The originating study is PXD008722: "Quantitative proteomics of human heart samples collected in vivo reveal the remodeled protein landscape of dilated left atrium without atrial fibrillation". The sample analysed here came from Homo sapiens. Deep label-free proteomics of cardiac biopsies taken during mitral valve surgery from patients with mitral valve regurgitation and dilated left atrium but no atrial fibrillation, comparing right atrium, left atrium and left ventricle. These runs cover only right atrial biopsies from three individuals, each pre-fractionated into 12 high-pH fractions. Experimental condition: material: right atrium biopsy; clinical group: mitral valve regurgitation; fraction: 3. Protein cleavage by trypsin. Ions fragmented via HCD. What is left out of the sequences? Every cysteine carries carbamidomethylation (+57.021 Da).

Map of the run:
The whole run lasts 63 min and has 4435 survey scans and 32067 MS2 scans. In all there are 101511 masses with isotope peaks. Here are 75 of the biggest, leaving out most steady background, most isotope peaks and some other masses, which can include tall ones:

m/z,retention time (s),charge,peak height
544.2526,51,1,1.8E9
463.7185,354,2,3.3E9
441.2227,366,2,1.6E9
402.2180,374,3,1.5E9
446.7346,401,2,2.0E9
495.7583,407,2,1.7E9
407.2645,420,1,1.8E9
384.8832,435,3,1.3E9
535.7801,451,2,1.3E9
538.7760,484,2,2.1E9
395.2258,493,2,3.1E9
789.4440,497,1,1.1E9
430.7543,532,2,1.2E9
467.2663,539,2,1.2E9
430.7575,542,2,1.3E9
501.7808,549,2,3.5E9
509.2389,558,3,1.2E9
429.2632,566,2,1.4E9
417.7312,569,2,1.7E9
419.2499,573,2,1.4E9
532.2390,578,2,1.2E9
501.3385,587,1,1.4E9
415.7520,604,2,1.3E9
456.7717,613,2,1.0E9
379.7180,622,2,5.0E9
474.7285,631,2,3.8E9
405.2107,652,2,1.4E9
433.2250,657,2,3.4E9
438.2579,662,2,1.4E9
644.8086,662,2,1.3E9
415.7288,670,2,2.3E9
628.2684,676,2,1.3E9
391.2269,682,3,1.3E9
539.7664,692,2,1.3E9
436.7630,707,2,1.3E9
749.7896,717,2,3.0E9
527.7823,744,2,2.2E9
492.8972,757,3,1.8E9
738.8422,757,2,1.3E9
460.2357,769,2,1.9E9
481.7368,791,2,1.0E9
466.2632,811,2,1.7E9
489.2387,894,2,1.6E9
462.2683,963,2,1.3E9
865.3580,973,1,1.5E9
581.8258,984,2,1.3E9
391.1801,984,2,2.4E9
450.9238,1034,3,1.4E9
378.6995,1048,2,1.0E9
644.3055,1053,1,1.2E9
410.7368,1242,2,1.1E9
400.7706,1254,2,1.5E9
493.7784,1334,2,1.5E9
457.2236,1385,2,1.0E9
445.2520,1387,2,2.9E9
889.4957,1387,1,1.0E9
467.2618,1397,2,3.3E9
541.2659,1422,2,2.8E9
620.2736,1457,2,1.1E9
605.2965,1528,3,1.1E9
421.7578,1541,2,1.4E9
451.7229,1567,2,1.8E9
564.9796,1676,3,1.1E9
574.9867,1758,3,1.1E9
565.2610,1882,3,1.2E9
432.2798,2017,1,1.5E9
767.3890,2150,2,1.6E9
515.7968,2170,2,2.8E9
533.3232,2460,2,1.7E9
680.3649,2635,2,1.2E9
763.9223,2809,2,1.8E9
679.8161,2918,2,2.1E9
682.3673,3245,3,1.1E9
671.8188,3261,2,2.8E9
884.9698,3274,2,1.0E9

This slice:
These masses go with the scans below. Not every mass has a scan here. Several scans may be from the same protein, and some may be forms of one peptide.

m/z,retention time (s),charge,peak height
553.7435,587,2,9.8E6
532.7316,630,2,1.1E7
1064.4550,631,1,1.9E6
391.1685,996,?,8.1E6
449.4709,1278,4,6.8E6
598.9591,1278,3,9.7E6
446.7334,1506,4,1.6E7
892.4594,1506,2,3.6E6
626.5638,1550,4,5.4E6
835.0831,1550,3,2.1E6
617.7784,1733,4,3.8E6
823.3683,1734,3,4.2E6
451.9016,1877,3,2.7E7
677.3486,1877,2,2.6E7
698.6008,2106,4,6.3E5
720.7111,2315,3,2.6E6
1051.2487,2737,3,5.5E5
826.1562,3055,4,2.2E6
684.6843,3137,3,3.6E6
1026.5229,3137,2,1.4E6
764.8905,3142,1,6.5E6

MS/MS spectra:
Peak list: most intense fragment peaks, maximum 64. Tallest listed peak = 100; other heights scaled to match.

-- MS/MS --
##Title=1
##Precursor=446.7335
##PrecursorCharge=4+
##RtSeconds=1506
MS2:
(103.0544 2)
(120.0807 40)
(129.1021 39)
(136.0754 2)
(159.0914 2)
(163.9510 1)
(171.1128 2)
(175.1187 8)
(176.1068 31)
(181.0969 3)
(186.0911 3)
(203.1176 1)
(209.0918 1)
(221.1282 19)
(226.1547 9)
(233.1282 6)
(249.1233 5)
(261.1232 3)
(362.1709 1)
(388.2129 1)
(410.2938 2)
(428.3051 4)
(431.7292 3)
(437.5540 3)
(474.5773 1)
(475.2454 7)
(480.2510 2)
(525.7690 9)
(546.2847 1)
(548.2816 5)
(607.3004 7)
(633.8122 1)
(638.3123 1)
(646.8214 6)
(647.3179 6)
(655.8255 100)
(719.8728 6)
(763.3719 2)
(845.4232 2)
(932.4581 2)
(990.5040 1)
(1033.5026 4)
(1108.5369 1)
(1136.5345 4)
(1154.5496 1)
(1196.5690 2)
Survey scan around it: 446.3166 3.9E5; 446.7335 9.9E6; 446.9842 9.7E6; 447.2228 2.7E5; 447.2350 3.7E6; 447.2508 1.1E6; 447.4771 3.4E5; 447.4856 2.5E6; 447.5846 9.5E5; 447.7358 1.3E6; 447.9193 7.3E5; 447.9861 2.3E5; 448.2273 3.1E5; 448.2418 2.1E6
Peak labels: 175.1187 -> y1 +R; 548.2816 -> y4 +PFE; 388.2129 -> y6^2 +AR; 431.7292 -> y7^2 +S; 475.2454 -> y8^2 +S; 525.7690 -> y9^2 +T; 607.3004 -> y10^2 +Y; 655.8255 -> y11^2 +P; 437.5540 -> y11^3; 719.8728 -> y12^2 +K; 480.2510 -> y12^3; 546.2847 -> y14^3 +TP; 249.1233 -> b2 +FT; 845.4232 -> y7-NH3; 932.4581 -> y8-NH3; 1033.5026 -> y9-NH3; 1196.5690 -> y10-NH3; 646.8214 -> y11-H2O^2; 647.3179 -> y11-NH3^2; 221.1282 -> a2; 226.1547 -> int(PK); 233.1282 -> int(PY-CO); 261.1232 -> int(PY); 362.1709 -> int(PYT); 120.0807 -> imm. F; 136.0754 -> imm. Y
Sequence: FTPKPYTSSARPFER
Chance of being right: 99%

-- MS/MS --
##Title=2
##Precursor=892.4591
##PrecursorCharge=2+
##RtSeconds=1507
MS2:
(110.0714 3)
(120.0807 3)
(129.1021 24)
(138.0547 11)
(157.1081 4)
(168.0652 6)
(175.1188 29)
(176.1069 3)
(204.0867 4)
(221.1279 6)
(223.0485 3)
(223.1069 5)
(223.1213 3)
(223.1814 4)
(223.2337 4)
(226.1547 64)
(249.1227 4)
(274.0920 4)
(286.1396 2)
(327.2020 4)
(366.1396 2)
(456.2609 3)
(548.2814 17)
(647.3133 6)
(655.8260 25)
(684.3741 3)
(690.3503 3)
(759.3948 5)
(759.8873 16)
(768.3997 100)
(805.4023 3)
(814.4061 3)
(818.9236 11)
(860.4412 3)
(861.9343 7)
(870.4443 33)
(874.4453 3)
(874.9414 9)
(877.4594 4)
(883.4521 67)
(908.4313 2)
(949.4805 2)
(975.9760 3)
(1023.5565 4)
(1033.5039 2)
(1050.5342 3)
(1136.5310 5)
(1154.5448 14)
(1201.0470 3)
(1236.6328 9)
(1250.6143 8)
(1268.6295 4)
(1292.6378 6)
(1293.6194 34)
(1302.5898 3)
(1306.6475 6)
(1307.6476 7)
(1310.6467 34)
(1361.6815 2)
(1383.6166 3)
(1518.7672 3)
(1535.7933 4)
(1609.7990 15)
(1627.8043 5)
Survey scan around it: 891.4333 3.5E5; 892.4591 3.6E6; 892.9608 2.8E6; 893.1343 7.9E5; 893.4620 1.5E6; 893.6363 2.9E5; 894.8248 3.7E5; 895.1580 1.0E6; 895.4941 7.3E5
Same neutral mass as scan 1, at another charge and at about the same time. Recurring here: scan 1's b2, y1, y4 and y11^2.
Peak labels: 175.1188 -> y1 +R; 548.2814 -> y4 +PFE; 949.4805 -> y8; 1050.5342 -> y9 +T; 1310.6467 -> y11 +PY; 655.8260 -> y11^2; 1535.7933 -> y13 +PK; 768.3997 -> y13^2; 818.9236 -> y14^2 +T; 249.1227 -> b2 +FT; 1236.6328 -> b11; 1609.7990 -> b14 +PFE; 805.4023 -> b14^2; 157.1081 -> y1-H2O; 1033.5039 -> y9-NH3; 1292.6378 -> y11-H2O; 1293.6194 -> y11-NH3; 647.3133 -> y11-NH3^2; 1518.7672 -> y13-NH3; 759.3948 -> y13-H2O^2; 759.8873 -> y13-NH3^2; 456.2609 -> b4-H2O; 221.1279 -> a2; 883.4521 -> p-H2O^2; 226.1547 -> int(PK); 327.2020 -> int(TPK); 120.0807 -> imm. F
Sequence: FTPKPYTSSARPFER
Chance of being right: 99%

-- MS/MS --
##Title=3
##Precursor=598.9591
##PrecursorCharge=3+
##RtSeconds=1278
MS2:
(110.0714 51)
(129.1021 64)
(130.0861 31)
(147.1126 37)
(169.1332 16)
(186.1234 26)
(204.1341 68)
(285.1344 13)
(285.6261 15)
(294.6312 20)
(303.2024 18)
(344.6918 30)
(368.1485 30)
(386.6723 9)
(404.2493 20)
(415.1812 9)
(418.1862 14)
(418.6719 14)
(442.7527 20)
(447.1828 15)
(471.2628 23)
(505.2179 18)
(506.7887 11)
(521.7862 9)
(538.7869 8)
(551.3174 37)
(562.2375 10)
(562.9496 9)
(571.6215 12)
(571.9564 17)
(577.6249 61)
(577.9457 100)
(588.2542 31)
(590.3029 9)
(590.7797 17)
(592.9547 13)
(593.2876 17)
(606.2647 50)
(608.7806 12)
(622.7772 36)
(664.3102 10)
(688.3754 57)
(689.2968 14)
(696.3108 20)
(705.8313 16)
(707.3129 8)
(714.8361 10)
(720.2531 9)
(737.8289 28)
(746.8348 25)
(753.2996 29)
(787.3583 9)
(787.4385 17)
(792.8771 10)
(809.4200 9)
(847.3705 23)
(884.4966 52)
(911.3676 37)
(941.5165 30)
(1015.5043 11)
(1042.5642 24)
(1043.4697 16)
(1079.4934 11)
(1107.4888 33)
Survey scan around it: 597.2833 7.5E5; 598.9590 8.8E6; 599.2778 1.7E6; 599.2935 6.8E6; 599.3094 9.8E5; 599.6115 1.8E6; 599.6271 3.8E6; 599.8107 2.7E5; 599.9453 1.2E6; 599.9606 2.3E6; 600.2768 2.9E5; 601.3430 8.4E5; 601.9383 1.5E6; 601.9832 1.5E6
Peak labels: 147.1126 -> y1 +K; 204.1341 -> y2 +G; 303.2024 -> y3 +V; 404.2493 -> y4 +T; 551.3174 -> y5 +F; 688.3754 -> y6 +H; 344.6918 -> y6^2; 787.4385 -> y7 +V; 884.4966 -> y8 +P; 442.7527 -> y8^2; 941.5165 -> y9 +G; 471.2628 -> y9^2; 1042.5642 -> y10 +T; 521.7862 -> y10^2; 418.1862 -> b3 +RTC; 505.2179 -> b4 +S; 606.2647 -> b5 +T; 753.2996 -> b6 +M[Oxidation]; 911.3676 -> b8 +TG; 1107.4888 -> b10 +PV; 622.7772 -> b11^2 +H; 696.3108 -> b12^2 +F; 746.8348 -> b13^2 +T; 129.1021 -> y1-H2O; 130.0861 -> y1-NH3; 186.1234 -> y2-H2O; 588.2542 -> b5-H2O; 294.6312 -> b5-H2O^2; 689.2968 -> b6-CH4SO; 368.1485 -> b6-H2O^2; 418.6719 -> b7-H2O^2; 847.3705 -> b8-CH4SO; 447.1828 -> b8-H2O^2; 737.8289 -> b13-H2O^2; 787.3583 -> b14-H2O^2; 1079.4934 -> a10; 577.6249 -> p-CH4SO^3; 592.9547 -> p-H2O^3; 593.2876 -> p-NH3^3; 285.1344 -> int(HF); 110.0714 -> imm. H
Sequence: RTCSTM[Oxidation]TGPVHFTVGK
Chance of being right: 99%

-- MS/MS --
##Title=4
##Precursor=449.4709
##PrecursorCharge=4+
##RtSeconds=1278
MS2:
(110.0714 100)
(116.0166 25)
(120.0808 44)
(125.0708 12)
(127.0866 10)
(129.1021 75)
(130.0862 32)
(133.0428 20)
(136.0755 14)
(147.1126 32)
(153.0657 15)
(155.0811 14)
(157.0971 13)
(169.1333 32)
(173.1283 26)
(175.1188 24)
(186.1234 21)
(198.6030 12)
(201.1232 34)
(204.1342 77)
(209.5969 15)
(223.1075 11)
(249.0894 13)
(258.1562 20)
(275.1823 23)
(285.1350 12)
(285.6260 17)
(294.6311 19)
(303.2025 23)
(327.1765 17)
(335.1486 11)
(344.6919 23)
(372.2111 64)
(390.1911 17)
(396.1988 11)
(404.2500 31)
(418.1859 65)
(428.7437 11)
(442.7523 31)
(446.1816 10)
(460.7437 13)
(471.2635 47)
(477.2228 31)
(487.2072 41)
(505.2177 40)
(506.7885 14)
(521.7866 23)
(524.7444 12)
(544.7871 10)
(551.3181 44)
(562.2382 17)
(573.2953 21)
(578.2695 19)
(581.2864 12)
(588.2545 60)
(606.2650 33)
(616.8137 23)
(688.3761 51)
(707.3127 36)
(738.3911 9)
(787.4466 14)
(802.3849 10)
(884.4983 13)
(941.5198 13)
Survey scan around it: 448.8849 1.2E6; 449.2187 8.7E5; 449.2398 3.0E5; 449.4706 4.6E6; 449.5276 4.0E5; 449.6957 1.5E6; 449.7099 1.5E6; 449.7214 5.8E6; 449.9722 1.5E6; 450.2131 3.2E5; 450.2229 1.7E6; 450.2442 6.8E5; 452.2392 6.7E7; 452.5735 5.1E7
Same neutral mass as scan 3, at another charge and at about the same time. The peaks in common include that scan's y6, y6^2, y7, y8, y8^2, y9, y9^2 and y10^2.
Peak labels: 147.1126 -> y1 +K; 204.1342 -> y2 +G; 303.2025 -> y3 +V; 404.2500 -> y4 +T; 551.3181 -> y5 +F; 688.3761 -> y6 +H; 344.6919 -> y6^2; 787.4466 -> y7 +V; 884.4983 -> y8 +P; 442.7523 -> y8^2; 941.5198 -> y9 +G; 471.2635 -> y9^2; 521.7866 -> y10^2 +T; 258.1562 -> b2 +RT; 418.1859 -> b3 +C; 209.5969 -> b3^2; 505.2177 -> b4 +S; 606.2650 -> b5 +T; 129.1021 -> y1-H2O; 130.0862 -> y1-NH3; 186.1234 -> y2-H2O; 487.2072 -> b4-H2O; 588.2545 -> b5-H2O; 294.6311 -> b5-H2O^2; 390.1911 -> a3; 477.2228 -> a4; 578.2695 -> a5; 127.0866 -> int(GP-CO); 155.0811 -> int(GP); 157.0971 -> int(VG); 173.1283 -> int(TV-CO); 201.1232 -> int(TV); 249.0894 -> int(TM[Oxidation]); 285.1350 -> int(HF); 110.0714 -> imm. H; 120.0808 -> imm. F; 133.0428 -> imm. C(cam)
Sequence: RTCSTM[Oxidation]TGPVHFTVGK
Chance of being right: 99%

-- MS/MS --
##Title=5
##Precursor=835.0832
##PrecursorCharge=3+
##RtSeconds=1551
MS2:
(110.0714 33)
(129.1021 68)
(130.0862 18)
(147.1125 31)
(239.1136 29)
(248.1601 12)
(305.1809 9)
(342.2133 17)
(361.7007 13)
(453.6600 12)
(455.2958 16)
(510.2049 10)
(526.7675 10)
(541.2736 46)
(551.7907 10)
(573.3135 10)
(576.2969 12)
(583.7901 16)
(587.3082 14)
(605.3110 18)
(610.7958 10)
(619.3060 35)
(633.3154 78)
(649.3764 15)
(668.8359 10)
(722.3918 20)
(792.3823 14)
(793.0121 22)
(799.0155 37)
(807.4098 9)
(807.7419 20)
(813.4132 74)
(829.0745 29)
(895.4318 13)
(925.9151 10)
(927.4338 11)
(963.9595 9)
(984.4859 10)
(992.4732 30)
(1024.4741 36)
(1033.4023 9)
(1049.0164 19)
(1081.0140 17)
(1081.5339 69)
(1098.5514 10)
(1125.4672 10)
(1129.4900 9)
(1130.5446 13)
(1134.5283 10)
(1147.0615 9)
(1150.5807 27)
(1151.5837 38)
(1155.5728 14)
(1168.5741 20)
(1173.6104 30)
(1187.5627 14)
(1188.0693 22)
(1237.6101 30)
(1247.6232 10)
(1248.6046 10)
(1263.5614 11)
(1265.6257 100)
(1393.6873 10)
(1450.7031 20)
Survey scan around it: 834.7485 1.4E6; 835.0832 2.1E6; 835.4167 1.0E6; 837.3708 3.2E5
Peak labels: 147.1125 -> y1 +K; 248.1601 -> y2 +T; 305.1809 -> y3 +G; 722.3918 -> y6 +RNF; 361.7007 -> y6^2; 984.4859 -> y8 +FD; 1081.5339 -> y9 +P; 541.2736 -> y9^2; 1168.5741 -> y10 +S; 1265.6257 -> y11 +P; 633.3154 -> y11^2; 668.8359 -> y12^2 +A; 1393.6873 -> y13 +G; 1450.7031 -> y14 +G; 927.4338 -> y17^2 +M[Oxidation]QQ; 1024.4741 -> y19^2 +GH; 1081.0140 -> y20^2 +L; 1130.5446 -> y21^2 +V; 1187.5627 -> y22^2 +N; 342.2133 -> b3 +KNV; 455.2958 -> b4 +L; 649.3764 -> b6 +GH; 526.7675 -> b9^2 +M[Oxidation]QQ; 583.7901 -> b11^2 +GG; 1237.6101 -> b12 +A; 619.3060 -> b12^2; 129.1021 -> y1-H2O; 130.0862 -> y1-NH3; 1247.6232 -> y11-H2O; 1248.6046 -> y11-NH3; 895.4318 -> y17-CH4SO^2; 992.4732 -> y19-CH4SO^2; 1049.0164 -> y20-CH4SO^2; 1098.5514 -> y21-CH4SO^2; 1155.5728 -> y22-CH4SO^2; 1173.6104 -> b12-CH4SO; 610.7958 -> b12-NH3^2; 813.4132 -> p-CH4SO^3; 829.0745 -> p-NH3^3; 110.0714 -> imm. H; 1188.0693 -> y22^2 iso1
Sequence: KNVLGHM[Oxidation]QQGGAPSPFDRNFGTK at M+1
Chance of being right: 99%

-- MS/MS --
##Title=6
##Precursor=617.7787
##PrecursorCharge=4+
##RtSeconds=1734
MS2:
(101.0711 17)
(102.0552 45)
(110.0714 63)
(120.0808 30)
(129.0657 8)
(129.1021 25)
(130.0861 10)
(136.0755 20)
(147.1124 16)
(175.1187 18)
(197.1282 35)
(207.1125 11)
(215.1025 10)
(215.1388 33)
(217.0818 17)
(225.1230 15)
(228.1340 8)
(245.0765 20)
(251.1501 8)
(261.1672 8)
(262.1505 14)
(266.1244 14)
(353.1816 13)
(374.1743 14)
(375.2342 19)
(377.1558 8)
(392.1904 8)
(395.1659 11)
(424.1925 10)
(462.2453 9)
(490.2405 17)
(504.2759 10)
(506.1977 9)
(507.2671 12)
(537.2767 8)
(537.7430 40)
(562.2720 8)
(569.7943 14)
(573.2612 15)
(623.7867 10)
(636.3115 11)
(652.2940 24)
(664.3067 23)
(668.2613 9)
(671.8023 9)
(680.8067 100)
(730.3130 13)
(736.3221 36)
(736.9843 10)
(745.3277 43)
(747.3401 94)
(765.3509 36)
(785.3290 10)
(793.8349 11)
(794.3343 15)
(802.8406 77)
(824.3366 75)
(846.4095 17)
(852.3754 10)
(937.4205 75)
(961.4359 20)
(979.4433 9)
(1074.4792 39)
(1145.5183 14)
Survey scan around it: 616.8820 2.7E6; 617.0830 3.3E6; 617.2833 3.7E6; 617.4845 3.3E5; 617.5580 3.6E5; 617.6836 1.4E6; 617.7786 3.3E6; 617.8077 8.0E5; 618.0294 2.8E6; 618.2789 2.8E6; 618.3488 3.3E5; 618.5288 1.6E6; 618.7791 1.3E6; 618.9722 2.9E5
Peak labels: 175.1187 -> y1 +R; 262.1505 -> y2 +S; 375.2342 -> y3 +L; 504.2759 -> y4 +E; 664.3067 -> y5 +C; 824.3366 -> y6 +C; 937.4205 -> y7 +L; 1074.4792 -> y8 +H; 537.7430 -> y8^2; 1145.5183 -> y9 +A; 573.2612 -> y9^2; 623.7867 -> y10^2 +T; 652.2940 -> y11^2 +G; 680.8067 -> y12^2 +G; 745.3277 -> y13^2 +E; 802.8406 -> y14^2 +D; 852.3754 -> y15^2 +V; 636.3115 -> b5; 765.3509 -> b6 +E; 979.4433 -> b8 +VD; 736.3221 -> b19^3; 671.8023 -> y12-H2O^2; 793.8349 -> y14-H2O^2; 794.3343 -> y14-NH3^2; 225.1230 -> b2-H2O; 353.1816 -> b3-H2O; 490.2405 -> b4-H2O; 747.3401 -> b6-H2O; 374.1743 -> b6-H2O^2; 846.4095 -> b7-H2O; 961.4359 -> b8-H2O; 102.0552 -> a1; 215.1388 -> a2; 215.1025 -> int(VD); 217.0818 -> int(DE-CO); 245.0765 -> int(DE); 251.1501 -> int(HL); 266.1244 -> int(QH); 377.1558 -> int(HQE-H2O); 395.1659 -> int(HQE); 507.2671 -> int(LQHQ); 101.0711 -> imm. Q; 110.0714 -> imm. H
Sequence: ELQHQEVDEGGTAHLCCELSR
Chance of being right: 99%

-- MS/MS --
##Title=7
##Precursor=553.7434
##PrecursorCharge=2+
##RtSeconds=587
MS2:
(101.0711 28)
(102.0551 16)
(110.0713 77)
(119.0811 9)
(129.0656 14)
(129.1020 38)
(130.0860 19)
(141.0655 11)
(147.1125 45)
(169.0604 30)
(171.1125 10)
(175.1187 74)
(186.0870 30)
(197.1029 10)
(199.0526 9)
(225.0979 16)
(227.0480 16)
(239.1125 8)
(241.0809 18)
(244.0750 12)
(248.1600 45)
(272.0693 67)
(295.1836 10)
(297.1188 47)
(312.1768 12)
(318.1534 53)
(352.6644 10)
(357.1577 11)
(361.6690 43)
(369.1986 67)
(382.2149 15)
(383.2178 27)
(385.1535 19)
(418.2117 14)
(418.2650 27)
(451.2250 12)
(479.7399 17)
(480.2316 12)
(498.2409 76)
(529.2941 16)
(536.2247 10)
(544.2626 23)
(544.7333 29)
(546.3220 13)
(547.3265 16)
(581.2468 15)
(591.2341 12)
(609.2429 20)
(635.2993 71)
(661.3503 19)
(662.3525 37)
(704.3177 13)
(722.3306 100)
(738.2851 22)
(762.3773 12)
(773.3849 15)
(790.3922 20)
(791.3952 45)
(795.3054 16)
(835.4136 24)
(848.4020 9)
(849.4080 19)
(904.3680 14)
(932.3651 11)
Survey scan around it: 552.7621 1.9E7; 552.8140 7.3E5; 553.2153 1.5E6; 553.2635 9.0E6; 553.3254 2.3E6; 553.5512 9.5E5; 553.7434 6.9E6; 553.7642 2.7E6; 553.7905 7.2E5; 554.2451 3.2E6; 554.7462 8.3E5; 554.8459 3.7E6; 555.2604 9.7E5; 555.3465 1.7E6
Peak labels: 175.1187 -> y1 +R; 312.1768 -> y2 +H; 369.1986 -> y3 +G; 498.2409 -> y4 +E; 635.2993 -> y5 +H; 318.1534 -> y5^2; 722.3306 -> y6 +S; 361.6690 -> y6^2; 835.4136 -> y7 +L; 418.2117 -> y7^2; 272.0693 -> b2 +CQ[Ammonia-loss]; 385.1535 -> b3 +L; 609.2429 -> b5 +SH; 738.2851 -> b6 +E; 795.3054 -> b7 +G; 932.3651 -> b8 +H; 480.2316 -> y4-H2O; 704.3177 -> y6-H2O; 352.6644 -> y6-H2O^2; 591.2341 -> b5-H2O; 244.0750 -> a2; 357.1577 -> a3; 581.2468 -> a5; 904.3680 -> a8; 544.7333 -> p-H2O^2; 197.1029 -> int(SH-CO); 225.0979 -> int(SH); 102.0551 -> imm. E; 110.0713 -> imm. H
Sequence: CQ[Ammonia-loss]LSHEGHR
Chance of being right: 90%

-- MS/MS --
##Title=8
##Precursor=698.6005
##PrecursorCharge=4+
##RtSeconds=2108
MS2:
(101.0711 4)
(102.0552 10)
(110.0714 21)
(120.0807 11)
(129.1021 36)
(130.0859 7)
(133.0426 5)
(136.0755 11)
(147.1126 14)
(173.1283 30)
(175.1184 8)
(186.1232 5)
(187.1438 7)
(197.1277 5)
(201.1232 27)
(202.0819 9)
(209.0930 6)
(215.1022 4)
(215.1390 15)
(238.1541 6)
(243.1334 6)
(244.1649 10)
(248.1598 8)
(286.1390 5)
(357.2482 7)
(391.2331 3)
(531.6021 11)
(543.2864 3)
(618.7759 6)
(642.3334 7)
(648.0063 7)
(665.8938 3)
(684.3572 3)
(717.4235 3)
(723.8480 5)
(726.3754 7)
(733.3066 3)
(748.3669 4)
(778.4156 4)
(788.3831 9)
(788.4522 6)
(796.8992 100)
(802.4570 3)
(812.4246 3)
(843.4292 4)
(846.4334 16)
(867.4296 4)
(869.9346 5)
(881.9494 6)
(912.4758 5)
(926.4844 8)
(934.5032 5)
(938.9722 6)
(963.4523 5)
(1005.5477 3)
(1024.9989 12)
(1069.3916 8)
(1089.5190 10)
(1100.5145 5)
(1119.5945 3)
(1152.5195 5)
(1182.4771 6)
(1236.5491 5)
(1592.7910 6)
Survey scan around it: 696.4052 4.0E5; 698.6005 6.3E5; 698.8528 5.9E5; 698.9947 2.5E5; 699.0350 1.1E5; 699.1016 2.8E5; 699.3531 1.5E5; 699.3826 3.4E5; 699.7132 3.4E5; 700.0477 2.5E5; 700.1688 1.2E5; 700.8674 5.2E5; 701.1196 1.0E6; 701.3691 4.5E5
Peak labels: 147.1126 -> y1 +K; 357.2482 -> y3 +PL; 748.3669 -> y12^2; 1592.7910 -> y13 +P; 796.8992 -> y13^2; 531.6021 -> y13^3; 846.4334 -> y14^2 +V; 881.9494 -> y15^2 +A; 938.9722 -> y16^2 +N; 1024.9989 -> y18^2 +GD; 1089.5190 -> y19^2 +E; 201.1232 -> b2 +SL; 1100.5145 -> b11; 129.1021 -> y1-H2O; 130.0859 -> y1-NH3; 788.3831 -> y13-NH3^2; 173.1283 -> a2; 197.1277 -> int(VP); 202.0819 -> int(SN); 215.1022 -> int(P[Oxidation]T); 286.1390 -> int(VEG); 101.0711 -> imm. Q; 102.0552 -> imm. E; 110.0714 -> imm. H
Sequence: SLLSNVEGDNAVPM[Oxidation]QHNNRP[Oxidation]TQPLK
Chance of being right: 15%
Lower-ranked matches: SLLSNVEGDNAVPM[Oxidation]QH[Oxidation]NNRPTQPLK [15%]
Same sequence; the site is what is uncertain.

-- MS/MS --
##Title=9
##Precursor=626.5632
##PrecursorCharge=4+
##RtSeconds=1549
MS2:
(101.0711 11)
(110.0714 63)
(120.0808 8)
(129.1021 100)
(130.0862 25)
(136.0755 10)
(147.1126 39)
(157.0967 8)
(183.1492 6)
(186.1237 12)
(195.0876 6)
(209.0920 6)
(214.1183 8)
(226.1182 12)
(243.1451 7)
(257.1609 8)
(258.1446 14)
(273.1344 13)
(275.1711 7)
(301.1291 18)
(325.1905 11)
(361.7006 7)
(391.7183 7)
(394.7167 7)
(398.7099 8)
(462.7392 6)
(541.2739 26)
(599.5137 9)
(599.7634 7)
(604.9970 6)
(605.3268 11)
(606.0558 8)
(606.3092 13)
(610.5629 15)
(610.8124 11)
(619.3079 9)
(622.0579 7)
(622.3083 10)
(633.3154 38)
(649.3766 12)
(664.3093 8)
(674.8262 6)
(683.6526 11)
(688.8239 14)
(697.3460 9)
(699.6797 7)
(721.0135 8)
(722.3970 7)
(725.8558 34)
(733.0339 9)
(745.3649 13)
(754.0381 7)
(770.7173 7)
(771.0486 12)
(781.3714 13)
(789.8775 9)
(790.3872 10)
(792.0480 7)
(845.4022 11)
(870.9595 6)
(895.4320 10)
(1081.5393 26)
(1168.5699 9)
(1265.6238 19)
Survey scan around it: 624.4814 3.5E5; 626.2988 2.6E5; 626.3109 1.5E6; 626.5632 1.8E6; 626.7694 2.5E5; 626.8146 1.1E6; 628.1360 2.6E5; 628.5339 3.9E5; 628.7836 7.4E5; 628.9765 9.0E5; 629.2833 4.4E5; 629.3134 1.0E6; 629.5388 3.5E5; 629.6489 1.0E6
Peak labels: 147.1126 -> y1 +K; 722.3970 -> y6; 361.7006 -> y6^2; 1081.5393 -> y9 +PFD; 541.2739 -> y9^2; 1168.5699 -> y10 +S; 1265.6238 -> y11 +P; 633.3154 -> y11^2; 697.3460 -> y13^2 +GA; 725.8558 -> y14^2 +G; 789.8775 -> y15^2 +Q; 664.3093 -> y18^3 +HM[Oxidation]Q; 721.0135 -> y20^3 +LG; 754.0381 -> y21^3 +V; 792.0480 -> y22^3 +N; 243.1451 -> b2 +KN; 649.3766 -> b6; 325.1905 -> b6^2; 398.7099 -> b7^2 +M[Oxidation]; 462.7392 -> b8^2 +Q; 619.3079 -> b12^2; 129.1021 -> y1-H2O; 130.0862 -> y1-NH3; 781.3714 -> y15-NH3^2; 845.4022 -> y16-NH3^2; 226.1182 -> b2-NH3; 622.0579 -> p-NH3^4; 186.1237 -> int(NV-CO); 195.0876 -> int(GH); 214.1183 -> int(NV); 101.0711 -> imm. Q; 110.0714 -> imm. H; 120.0808 -> imm. F; 622.3083 -> p-NH3^4 iso1
Sequence: KNVLGHM[Oxidation]QQGGAPSPFDRNFGTK at M+1
Chance of being right: 99%

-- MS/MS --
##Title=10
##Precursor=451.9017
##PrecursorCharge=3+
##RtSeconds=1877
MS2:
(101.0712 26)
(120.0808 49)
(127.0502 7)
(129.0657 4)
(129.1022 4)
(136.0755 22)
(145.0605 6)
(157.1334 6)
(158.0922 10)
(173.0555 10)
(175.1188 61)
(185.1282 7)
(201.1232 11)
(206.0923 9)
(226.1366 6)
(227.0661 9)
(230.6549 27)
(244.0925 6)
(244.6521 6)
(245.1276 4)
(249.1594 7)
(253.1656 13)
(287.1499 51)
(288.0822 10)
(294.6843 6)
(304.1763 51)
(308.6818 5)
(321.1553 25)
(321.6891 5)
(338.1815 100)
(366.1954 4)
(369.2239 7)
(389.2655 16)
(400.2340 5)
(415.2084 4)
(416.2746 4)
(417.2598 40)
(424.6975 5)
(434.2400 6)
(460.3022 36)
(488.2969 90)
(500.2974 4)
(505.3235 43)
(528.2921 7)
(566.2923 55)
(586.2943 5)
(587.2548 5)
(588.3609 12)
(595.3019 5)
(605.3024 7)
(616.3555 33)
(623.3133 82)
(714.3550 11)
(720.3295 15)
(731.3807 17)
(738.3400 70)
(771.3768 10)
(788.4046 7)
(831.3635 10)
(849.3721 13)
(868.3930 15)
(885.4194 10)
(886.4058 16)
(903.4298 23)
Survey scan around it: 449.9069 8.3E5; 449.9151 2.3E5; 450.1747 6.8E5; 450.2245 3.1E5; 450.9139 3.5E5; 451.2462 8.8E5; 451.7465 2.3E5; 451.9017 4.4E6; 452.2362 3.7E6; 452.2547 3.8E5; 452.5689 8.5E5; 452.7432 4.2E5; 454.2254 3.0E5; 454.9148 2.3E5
Peak labels: 175.1188 -> y1 +R; 338.1815 -> y2 +Y; 226.1366 -> y3^2 +L; 566.2923 -> y4 +D; 623.3133 -> y5 +G; 738.3400 -> y6 +D; 304.1763 -> b2 +FR; 417.2598 -> b3 +L; 488.2969 -> b4 +A; 244.6521 -> b4^2; 616.3555 -> b5 +Q; 308.6818 -> b5^2; 731.3807 -> b6 +D; 366.1954 -> b6^2; 788.4046 -> b7 +G; 903.4298 -> b8 +D; 158.0922 -> y1-NH3; 321.1553 -> y2-NH3; 434.2400 -> y3-NH3; 605.3024 -> y5-H2O; 720.3295 -> y6-H2O; 849.3721 -> y7-NH3; 424.6975 -> y7-H2O^2; 595.3019 -> y10-NH3^2; 287.1499 -> b2-NH3; 400.2340 -> b3-NH3; 714.3550 -> b6-NH3; 771.3768 -> b7-NH3; 885.4194 -> b8-H2O; 886.4058 -> b8-NH3; 389.2655 -> a3; 460.3022 -> a4; 588.3609 -> a5; 145.0605 -> int(DG-CO); 157.1334 -> int(LA-CO); 173.0555 -> int(DG); 185.1282 -> int(LA); 244.0925 -> int(QD); 288.0822 -> int(DGD); 101.0712 -> imm. Q; 120.0808 -> imm. F; 136.0755 -> imm. Y
Sequence: FRLAQDGDLYR
Chance of being right: 99%

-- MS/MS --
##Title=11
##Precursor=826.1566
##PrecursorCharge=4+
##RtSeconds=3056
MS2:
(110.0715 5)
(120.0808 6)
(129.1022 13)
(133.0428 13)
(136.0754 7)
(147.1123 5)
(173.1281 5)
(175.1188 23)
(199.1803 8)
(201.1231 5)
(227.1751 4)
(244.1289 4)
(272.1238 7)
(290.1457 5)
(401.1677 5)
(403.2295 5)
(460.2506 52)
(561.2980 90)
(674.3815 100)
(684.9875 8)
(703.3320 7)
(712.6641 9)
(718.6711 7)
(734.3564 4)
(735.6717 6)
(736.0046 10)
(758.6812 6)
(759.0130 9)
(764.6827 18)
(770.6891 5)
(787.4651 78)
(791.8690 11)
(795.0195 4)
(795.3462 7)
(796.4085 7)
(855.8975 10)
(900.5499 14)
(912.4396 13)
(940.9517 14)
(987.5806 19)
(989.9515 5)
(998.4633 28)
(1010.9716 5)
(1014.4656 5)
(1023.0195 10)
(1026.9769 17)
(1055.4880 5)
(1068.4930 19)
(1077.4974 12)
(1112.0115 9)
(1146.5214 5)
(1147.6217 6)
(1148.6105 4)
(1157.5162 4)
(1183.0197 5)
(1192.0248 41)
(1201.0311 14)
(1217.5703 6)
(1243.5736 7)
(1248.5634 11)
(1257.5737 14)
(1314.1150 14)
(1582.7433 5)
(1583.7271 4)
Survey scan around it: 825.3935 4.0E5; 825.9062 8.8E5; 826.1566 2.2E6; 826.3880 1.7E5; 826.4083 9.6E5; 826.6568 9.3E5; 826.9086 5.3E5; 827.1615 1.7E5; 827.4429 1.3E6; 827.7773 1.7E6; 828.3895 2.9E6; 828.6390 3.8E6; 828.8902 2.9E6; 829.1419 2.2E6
Peak labels: 175.1188 -> y1 +R; 290.1457 -> y2 +D; 403.2295 -> y3 +L; 460.2506 -> y4 +G; 561.2980 -> y5 +T; 674.3815 -> y6 +I; 787.4651 -> y7 +L; 900.5499 -> y8 +L; 987.5806 -> y9 +S; 1147.6217 -> y10 +C; 272.1238 -> b3 +DGV; 401.1677 -> b4 +E; 1217.5703 -> b11; 734.3564 -> b13^2 +HI; 1582.7433 -> b14 +D; 791.8690 -> b14^2; 855.8975 -> b15^2 +Q; 912.4396 -> b16^2 +L; 940.9517 -> b17^2 +G; 998.4633 -> b18^2 +D; 1026.9769 -> b19^2 +G; 684.9875 -> b19^3; 1077.4974 -> b20^2 +T; 718.6711 -> b20^3; 1157.5162 -> b21^2 +C; 1201.0311 -> b22^2 +S; 1257.5737 -> b23^2 +L; 1314.1150 -> b24^2 +L; 989.9515 -> b18-NH3^2; 1068.4930 -> b20-H2O^2; 1192.0248 -> b22-H2O^2; 1248.5634 -> b23-H2O^2; 244.1289 -> a3; 173.1281 -> int(SL-CO); 199.1803 -> int(LL-CO); 201.1231 -> int(SL); 227.1751 -> int(LL); 110.0715 -> imm. H; 133.0428 -> imm. C(cam)
Sequence: DGVELTDGRHHHIDQLGDGTCSLLITGLDR at M+1
Chance of being right: 99%

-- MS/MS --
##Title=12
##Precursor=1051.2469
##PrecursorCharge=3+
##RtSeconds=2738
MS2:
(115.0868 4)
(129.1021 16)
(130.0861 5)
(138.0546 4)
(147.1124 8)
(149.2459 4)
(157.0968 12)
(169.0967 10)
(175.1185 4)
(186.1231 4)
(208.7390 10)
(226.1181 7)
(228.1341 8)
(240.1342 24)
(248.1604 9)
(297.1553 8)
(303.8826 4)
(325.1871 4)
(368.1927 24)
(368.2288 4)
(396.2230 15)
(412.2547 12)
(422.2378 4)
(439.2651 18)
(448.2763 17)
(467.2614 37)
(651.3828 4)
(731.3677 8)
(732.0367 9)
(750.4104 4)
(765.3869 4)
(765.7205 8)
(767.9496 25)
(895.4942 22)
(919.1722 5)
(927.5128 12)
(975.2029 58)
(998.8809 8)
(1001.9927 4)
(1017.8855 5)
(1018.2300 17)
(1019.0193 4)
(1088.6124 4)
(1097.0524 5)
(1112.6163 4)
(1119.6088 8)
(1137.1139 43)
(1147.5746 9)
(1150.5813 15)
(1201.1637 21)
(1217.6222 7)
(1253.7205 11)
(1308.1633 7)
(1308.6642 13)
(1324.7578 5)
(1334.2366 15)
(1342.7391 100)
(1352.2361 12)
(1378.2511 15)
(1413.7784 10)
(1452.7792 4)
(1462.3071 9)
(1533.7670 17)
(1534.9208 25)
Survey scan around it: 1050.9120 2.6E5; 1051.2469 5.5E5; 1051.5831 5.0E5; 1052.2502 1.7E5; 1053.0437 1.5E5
Peak labels: 147.1124 -> y1 +K; 248.1604 -> y2 +T; 448.2763 -> y4 +LS; 927.5128 -> y9; 1253.7205 -> y12 +AVR; 1324.7578 -> y13 +A; 767.9496 -> y15^2 +PL; 1137.1139 -> y21^2; 1201.1637 -> y22^2 +K; 1342.7391 -> y25^2 +PSV; 1378.2511 -> y26^2 +A; 1413.7784 -> y27^2 +A; 1462.3071 -> y28^2 +P; 975.2029 -> y28^3; 998.8809 -> y29^3 +A; 1017.8855 -> y30^3 +G; 157.0968 -> b2 +VG; 228.1341 -> b3 +A; 325.1871 -> b4 +P; 396.2230 -> b5 +A; 467.2614 -> b6 +A; 750.4104 -> b9 +PSV; 1112.6163 -> b22^2; 1352.2361 -> b27^2; 130.0861 -> y1-NH3; 1334.2366 -> y25-NH3^2; 129.1021 -> a2; 368.2288 -> a5; 439.2651 -> a6; 169.0967 -> int(AP); 226.1181 -> int(PQ); 240.1342 -> int(APA); 297.1553 -> int(GAPA); 412.2547 -> int(PSVK)
Sequence: VGAPAAPSVKPQQQQEPLAAVRPPLGDLSTK at M+1
Chance of being right: 90%

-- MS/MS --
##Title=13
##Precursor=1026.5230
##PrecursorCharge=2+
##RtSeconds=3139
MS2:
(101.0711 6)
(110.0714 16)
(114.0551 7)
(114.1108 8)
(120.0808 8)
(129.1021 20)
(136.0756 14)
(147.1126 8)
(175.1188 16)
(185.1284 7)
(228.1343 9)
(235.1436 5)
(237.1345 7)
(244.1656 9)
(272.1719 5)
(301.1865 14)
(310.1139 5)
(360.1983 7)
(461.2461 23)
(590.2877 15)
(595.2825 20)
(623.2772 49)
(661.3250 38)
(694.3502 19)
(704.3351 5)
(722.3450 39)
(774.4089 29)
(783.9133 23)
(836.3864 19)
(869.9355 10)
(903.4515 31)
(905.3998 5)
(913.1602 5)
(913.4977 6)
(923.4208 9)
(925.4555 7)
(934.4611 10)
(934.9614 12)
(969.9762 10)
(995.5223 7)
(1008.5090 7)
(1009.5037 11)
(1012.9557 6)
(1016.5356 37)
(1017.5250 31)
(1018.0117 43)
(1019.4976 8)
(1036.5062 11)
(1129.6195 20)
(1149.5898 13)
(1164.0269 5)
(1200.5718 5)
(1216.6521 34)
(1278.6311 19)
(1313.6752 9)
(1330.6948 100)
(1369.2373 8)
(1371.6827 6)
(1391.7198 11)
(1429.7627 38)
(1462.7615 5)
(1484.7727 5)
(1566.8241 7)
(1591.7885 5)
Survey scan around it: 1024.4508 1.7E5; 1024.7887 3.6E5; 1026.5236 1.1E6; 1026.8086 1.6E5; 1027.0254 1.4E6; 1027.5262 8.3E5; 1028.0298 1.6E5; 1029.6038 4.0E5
Peak labels: 175.1188 -> y1 +R; 360.1983 -> y3 +AN; 461.2461 -> y4 +T; 590.2877 -> y5 +E; 661.3250 -> y6 +A; 774.4089 -> y7 +I; 903.4515 -> y8 +E; 1016.5356 -> y9 +L; 1129.6195 -> y10 +L; 1216.6521 -> y11 +S; 1330.6948 -> y12 +N; 1429.7627 -> y13 +V; 1566.8241 -> y14 +H; 783.9133 -> y14^2; 869.9355 -> y16^2 +GD; 934.4611 -> y17^2 +E; 969.9762 -> y18^2 +A; 185.1284 -> b2 +LA; 623.2772 -> b6; 722.3450 -> b7 +V; 836.3864 -> b8 +N; 923.4208 -> b9 +S; 1036.5062 -> b10 +L; 1149.5898 -> b11 +L; 1278.6311 -> b12 +E; 1391.7198 -> b13 +I; 1462.7615 -> b14 +A; 1591.7885 -> b15 +E; 1313.6752 -> y12-NH3; 925.4555 -> y17-H2O^2; 704.3351 -> b7-H2O; 595.2825 -> a6; 694.3502 -> a7; 1008.5090 -> a10; 1018.0117 -> p-NH3^2; 237.1345 -> int(HV); 310.1139 -> int(GDH); 110.0714 -> imm. H; 934.9614 -> y17^2 iso1
Sequence: LAEGDHVNSLLEIAETANR
Chance of being right: 99%

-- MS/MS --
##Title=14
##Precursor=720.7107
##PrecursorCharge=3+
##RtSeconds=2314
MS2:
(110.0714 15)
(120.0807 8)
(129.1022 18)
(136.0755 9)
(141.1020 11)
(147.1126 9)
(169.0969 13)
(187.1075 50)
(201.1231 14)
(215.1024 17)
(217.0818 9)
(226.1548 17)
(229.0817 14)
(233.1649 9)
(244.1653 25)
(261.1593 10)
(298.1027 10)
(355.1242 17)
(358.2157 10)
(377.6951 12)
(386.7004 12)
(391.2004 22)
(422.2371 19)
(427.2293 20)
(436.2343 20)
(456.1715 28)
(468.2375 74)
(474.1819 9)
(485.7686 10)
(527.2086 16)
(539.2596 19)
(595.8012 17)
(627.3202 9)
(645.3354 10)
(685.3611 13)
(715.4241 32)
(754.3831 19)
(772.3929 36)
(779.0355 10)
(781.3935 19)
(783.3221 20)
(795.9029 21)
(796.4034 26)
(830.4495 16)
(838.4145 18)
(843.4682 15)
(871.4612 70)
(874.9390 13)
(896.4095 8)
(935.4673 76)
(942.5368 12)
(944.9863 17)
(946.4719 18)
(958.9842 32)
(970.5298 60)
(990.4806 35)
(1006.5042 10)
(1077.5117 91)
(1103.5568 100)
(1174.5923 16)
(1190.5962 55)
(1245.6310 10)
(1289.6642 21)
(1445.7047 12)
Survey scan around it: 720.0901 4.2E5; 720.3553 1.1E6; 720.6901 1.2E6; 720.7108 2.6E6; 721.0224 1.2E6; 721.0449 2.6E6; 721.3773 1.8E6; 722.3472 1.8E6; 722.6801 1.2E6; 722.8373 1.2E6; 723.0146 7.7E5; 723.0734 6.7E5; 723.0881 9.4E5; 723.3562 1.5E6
Peak labels: 147.1126 -> y1 +K; 244.1653 -> y2 +P; 715.4241 -> y6; 358.2157 -> y6^2; 830.4495 -> y7 +D; 990.4806 -> y8 +C; 1077.5117 -> y9 +S; 539.2596 -> y9^2; 1190.5962 -> y10 +L; 595.8012 -> y10^2; 1289.6642 -> y11 +V; 645.3354 -> y11^2; 685.3611 -> b6; 772.3929 -> b7 +S; 386.7004 -> b7^2; 871.4612 -> b8 +V; 436.2343 -> b8^2; 970.5298 -> b9 +V; 485.7686 -> b9^2; 1445.7047 -> b13; 874.9390 -> b15^2 +FR; 958.9842 -> b17^2 +PA; 129.1022 -> y1-H2O; 226.1548 -> y2-H2O; 754.3831 -> b7-H2O; 377.6951 -> b7-H2O^2; 427.2293 -> b8-H2O^2; 843.4682 -> a8; 942.5368 -> a9; 141.1020 -> int(PA-CO); 169.0969 -> int(PA); 187.1075 -> int(SV); 201.1231 -> int(LS); 120.0807 -> imm. F
Sequence: TGRELQSVVLSCDFRPAPK
Chance of being right: 99%

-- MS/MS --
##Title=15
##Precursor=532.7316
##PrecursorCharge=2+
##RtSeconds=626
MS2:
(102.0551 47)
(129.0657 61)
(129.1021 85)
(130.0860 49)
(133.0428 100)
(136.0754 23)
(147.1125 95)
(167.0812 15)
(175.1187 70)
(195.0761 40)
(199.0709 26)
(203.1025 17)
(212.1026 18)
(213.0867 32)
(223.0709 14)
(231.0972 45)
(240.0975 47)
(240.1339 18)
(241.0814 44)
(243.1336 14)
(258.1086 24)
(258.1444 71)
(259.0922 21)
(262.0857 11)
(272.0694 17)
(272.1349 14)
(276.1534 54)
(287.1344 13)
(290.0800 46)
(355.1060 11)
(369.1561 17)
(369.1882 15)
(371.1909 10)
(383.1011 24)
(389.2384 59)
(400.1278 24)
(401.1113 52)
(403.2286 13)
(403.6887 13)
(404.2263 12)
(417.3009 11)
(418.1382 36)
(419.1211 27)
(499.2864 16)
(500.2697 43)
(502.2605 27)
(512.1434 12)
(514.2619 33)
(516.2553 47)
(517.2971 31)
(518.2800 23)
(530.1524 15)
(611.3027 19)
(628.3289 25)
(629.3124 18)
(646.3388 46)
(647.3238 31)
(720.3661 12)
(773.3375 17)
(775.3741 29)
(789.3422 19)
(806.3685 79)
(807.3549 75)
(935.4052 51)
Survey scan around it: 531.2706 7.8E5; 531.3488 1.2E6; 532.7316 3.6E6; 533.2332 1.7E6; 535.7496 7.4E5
Peak labels: 147.1125 -> y1 +K; 276.1534 -> y2 +E; 389.2384 -> y3 +L; 518.2800 -> y4 +E; 647.3238 -> y5 +E; 775.3741 -> y6 +Q; 290.0800 -> b2 +CE; 418.1382 -> b3 +Q; 129.1021 -> y1-H2O; 130.0860 -> y1-NH3; 258.1444 -> y2-H2O; 500.2697 -> y4-H2O; 629.3124 -> y5-H2O; 272.0694 -> b2-H2O; 400.1278 -> b3-H2O; 401.1113 -> b3-NH3; 530.1524 -> b4-NH3; 133.0428 -> a1; 262.0857 -> a2; 102.0551 -> imm. E
Sequence: CEQEELEK
Chance of being right: 99%

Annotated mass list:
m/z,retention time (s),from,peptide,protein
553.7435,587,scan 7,CQ[Ammonia-loss]LSHEGHR,OBSCN
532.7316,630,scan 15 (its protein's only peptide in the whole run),CEQEELEK,HOXB8 (rests on one peptide)
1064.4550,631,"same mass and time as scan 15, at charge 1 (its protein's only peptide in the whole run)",CEQEELEK,HOXB8 (rests on one peptide)
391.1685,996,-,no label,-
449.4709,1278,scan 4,RTCSTM[Oxidation]TGPVHFTVGK,OBSCN
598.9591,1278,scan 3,RTCSTM[Oxidation]TGPVHFTVGK,OBSCN
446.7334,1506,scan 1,FTPKPYTSSARPFER,TJP1
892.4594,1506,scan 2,FTPKPYTSSARPFER,TJP1
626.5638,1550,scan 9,KNVLGHM[Oxidation]QQGGAPSPFDRNFGTK at M+1,PFKP
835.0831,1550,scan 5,KNVLGHM[Oxidation]QQGGAPSPFDRNFGTK at M+1,PFKP
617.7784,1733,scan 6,ELQHQEVDEGGTAHLCCELSR,OBSCN
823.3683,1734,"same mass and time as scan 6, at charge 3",ELQHQEVDEGGTAHLCCELSR,OBSCN
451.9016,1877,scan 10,FRLAQDGDLYR,OBSCN
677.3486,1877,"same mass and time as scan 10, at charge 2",FRLAQDGDLYR,OBSCN
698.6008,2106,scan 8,SLLSNVEGDNAVPM[Oxidation]QHNNRP[Oxidation]TQPLK (only a guess),"CA1, if the peptide is right"
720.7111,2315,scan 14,TGRELQSVVLSCDFRPAPK,OBSCN
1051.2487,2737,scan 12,VGAPAAPSVKPQQQQEPLAAVRPPLGDLSTK at M+1,OBSCN
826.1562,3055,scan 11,DGVELTDGRHHHIDQLGDGTCSLLITGLDR at M+1,OBSCN
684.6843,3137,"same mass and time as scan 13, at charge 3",LAEGDHVNSLLEIAETANR,AKAP7
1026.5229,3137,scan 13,LAEGDHVNSLLEIAETANR,AKAP7
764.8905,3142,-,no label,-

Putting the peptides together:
- Scans 3, 4, 6, 7, 10, 11, 12 and 14: 7 peptides of Obscurin (OBSCN, Q5VST9). These scans cover residues 56-66, 2440-2455, 2479-2497, 3141-3149, 3984-4004, 4835-4865 and 4934-4963 of its 7968 residues.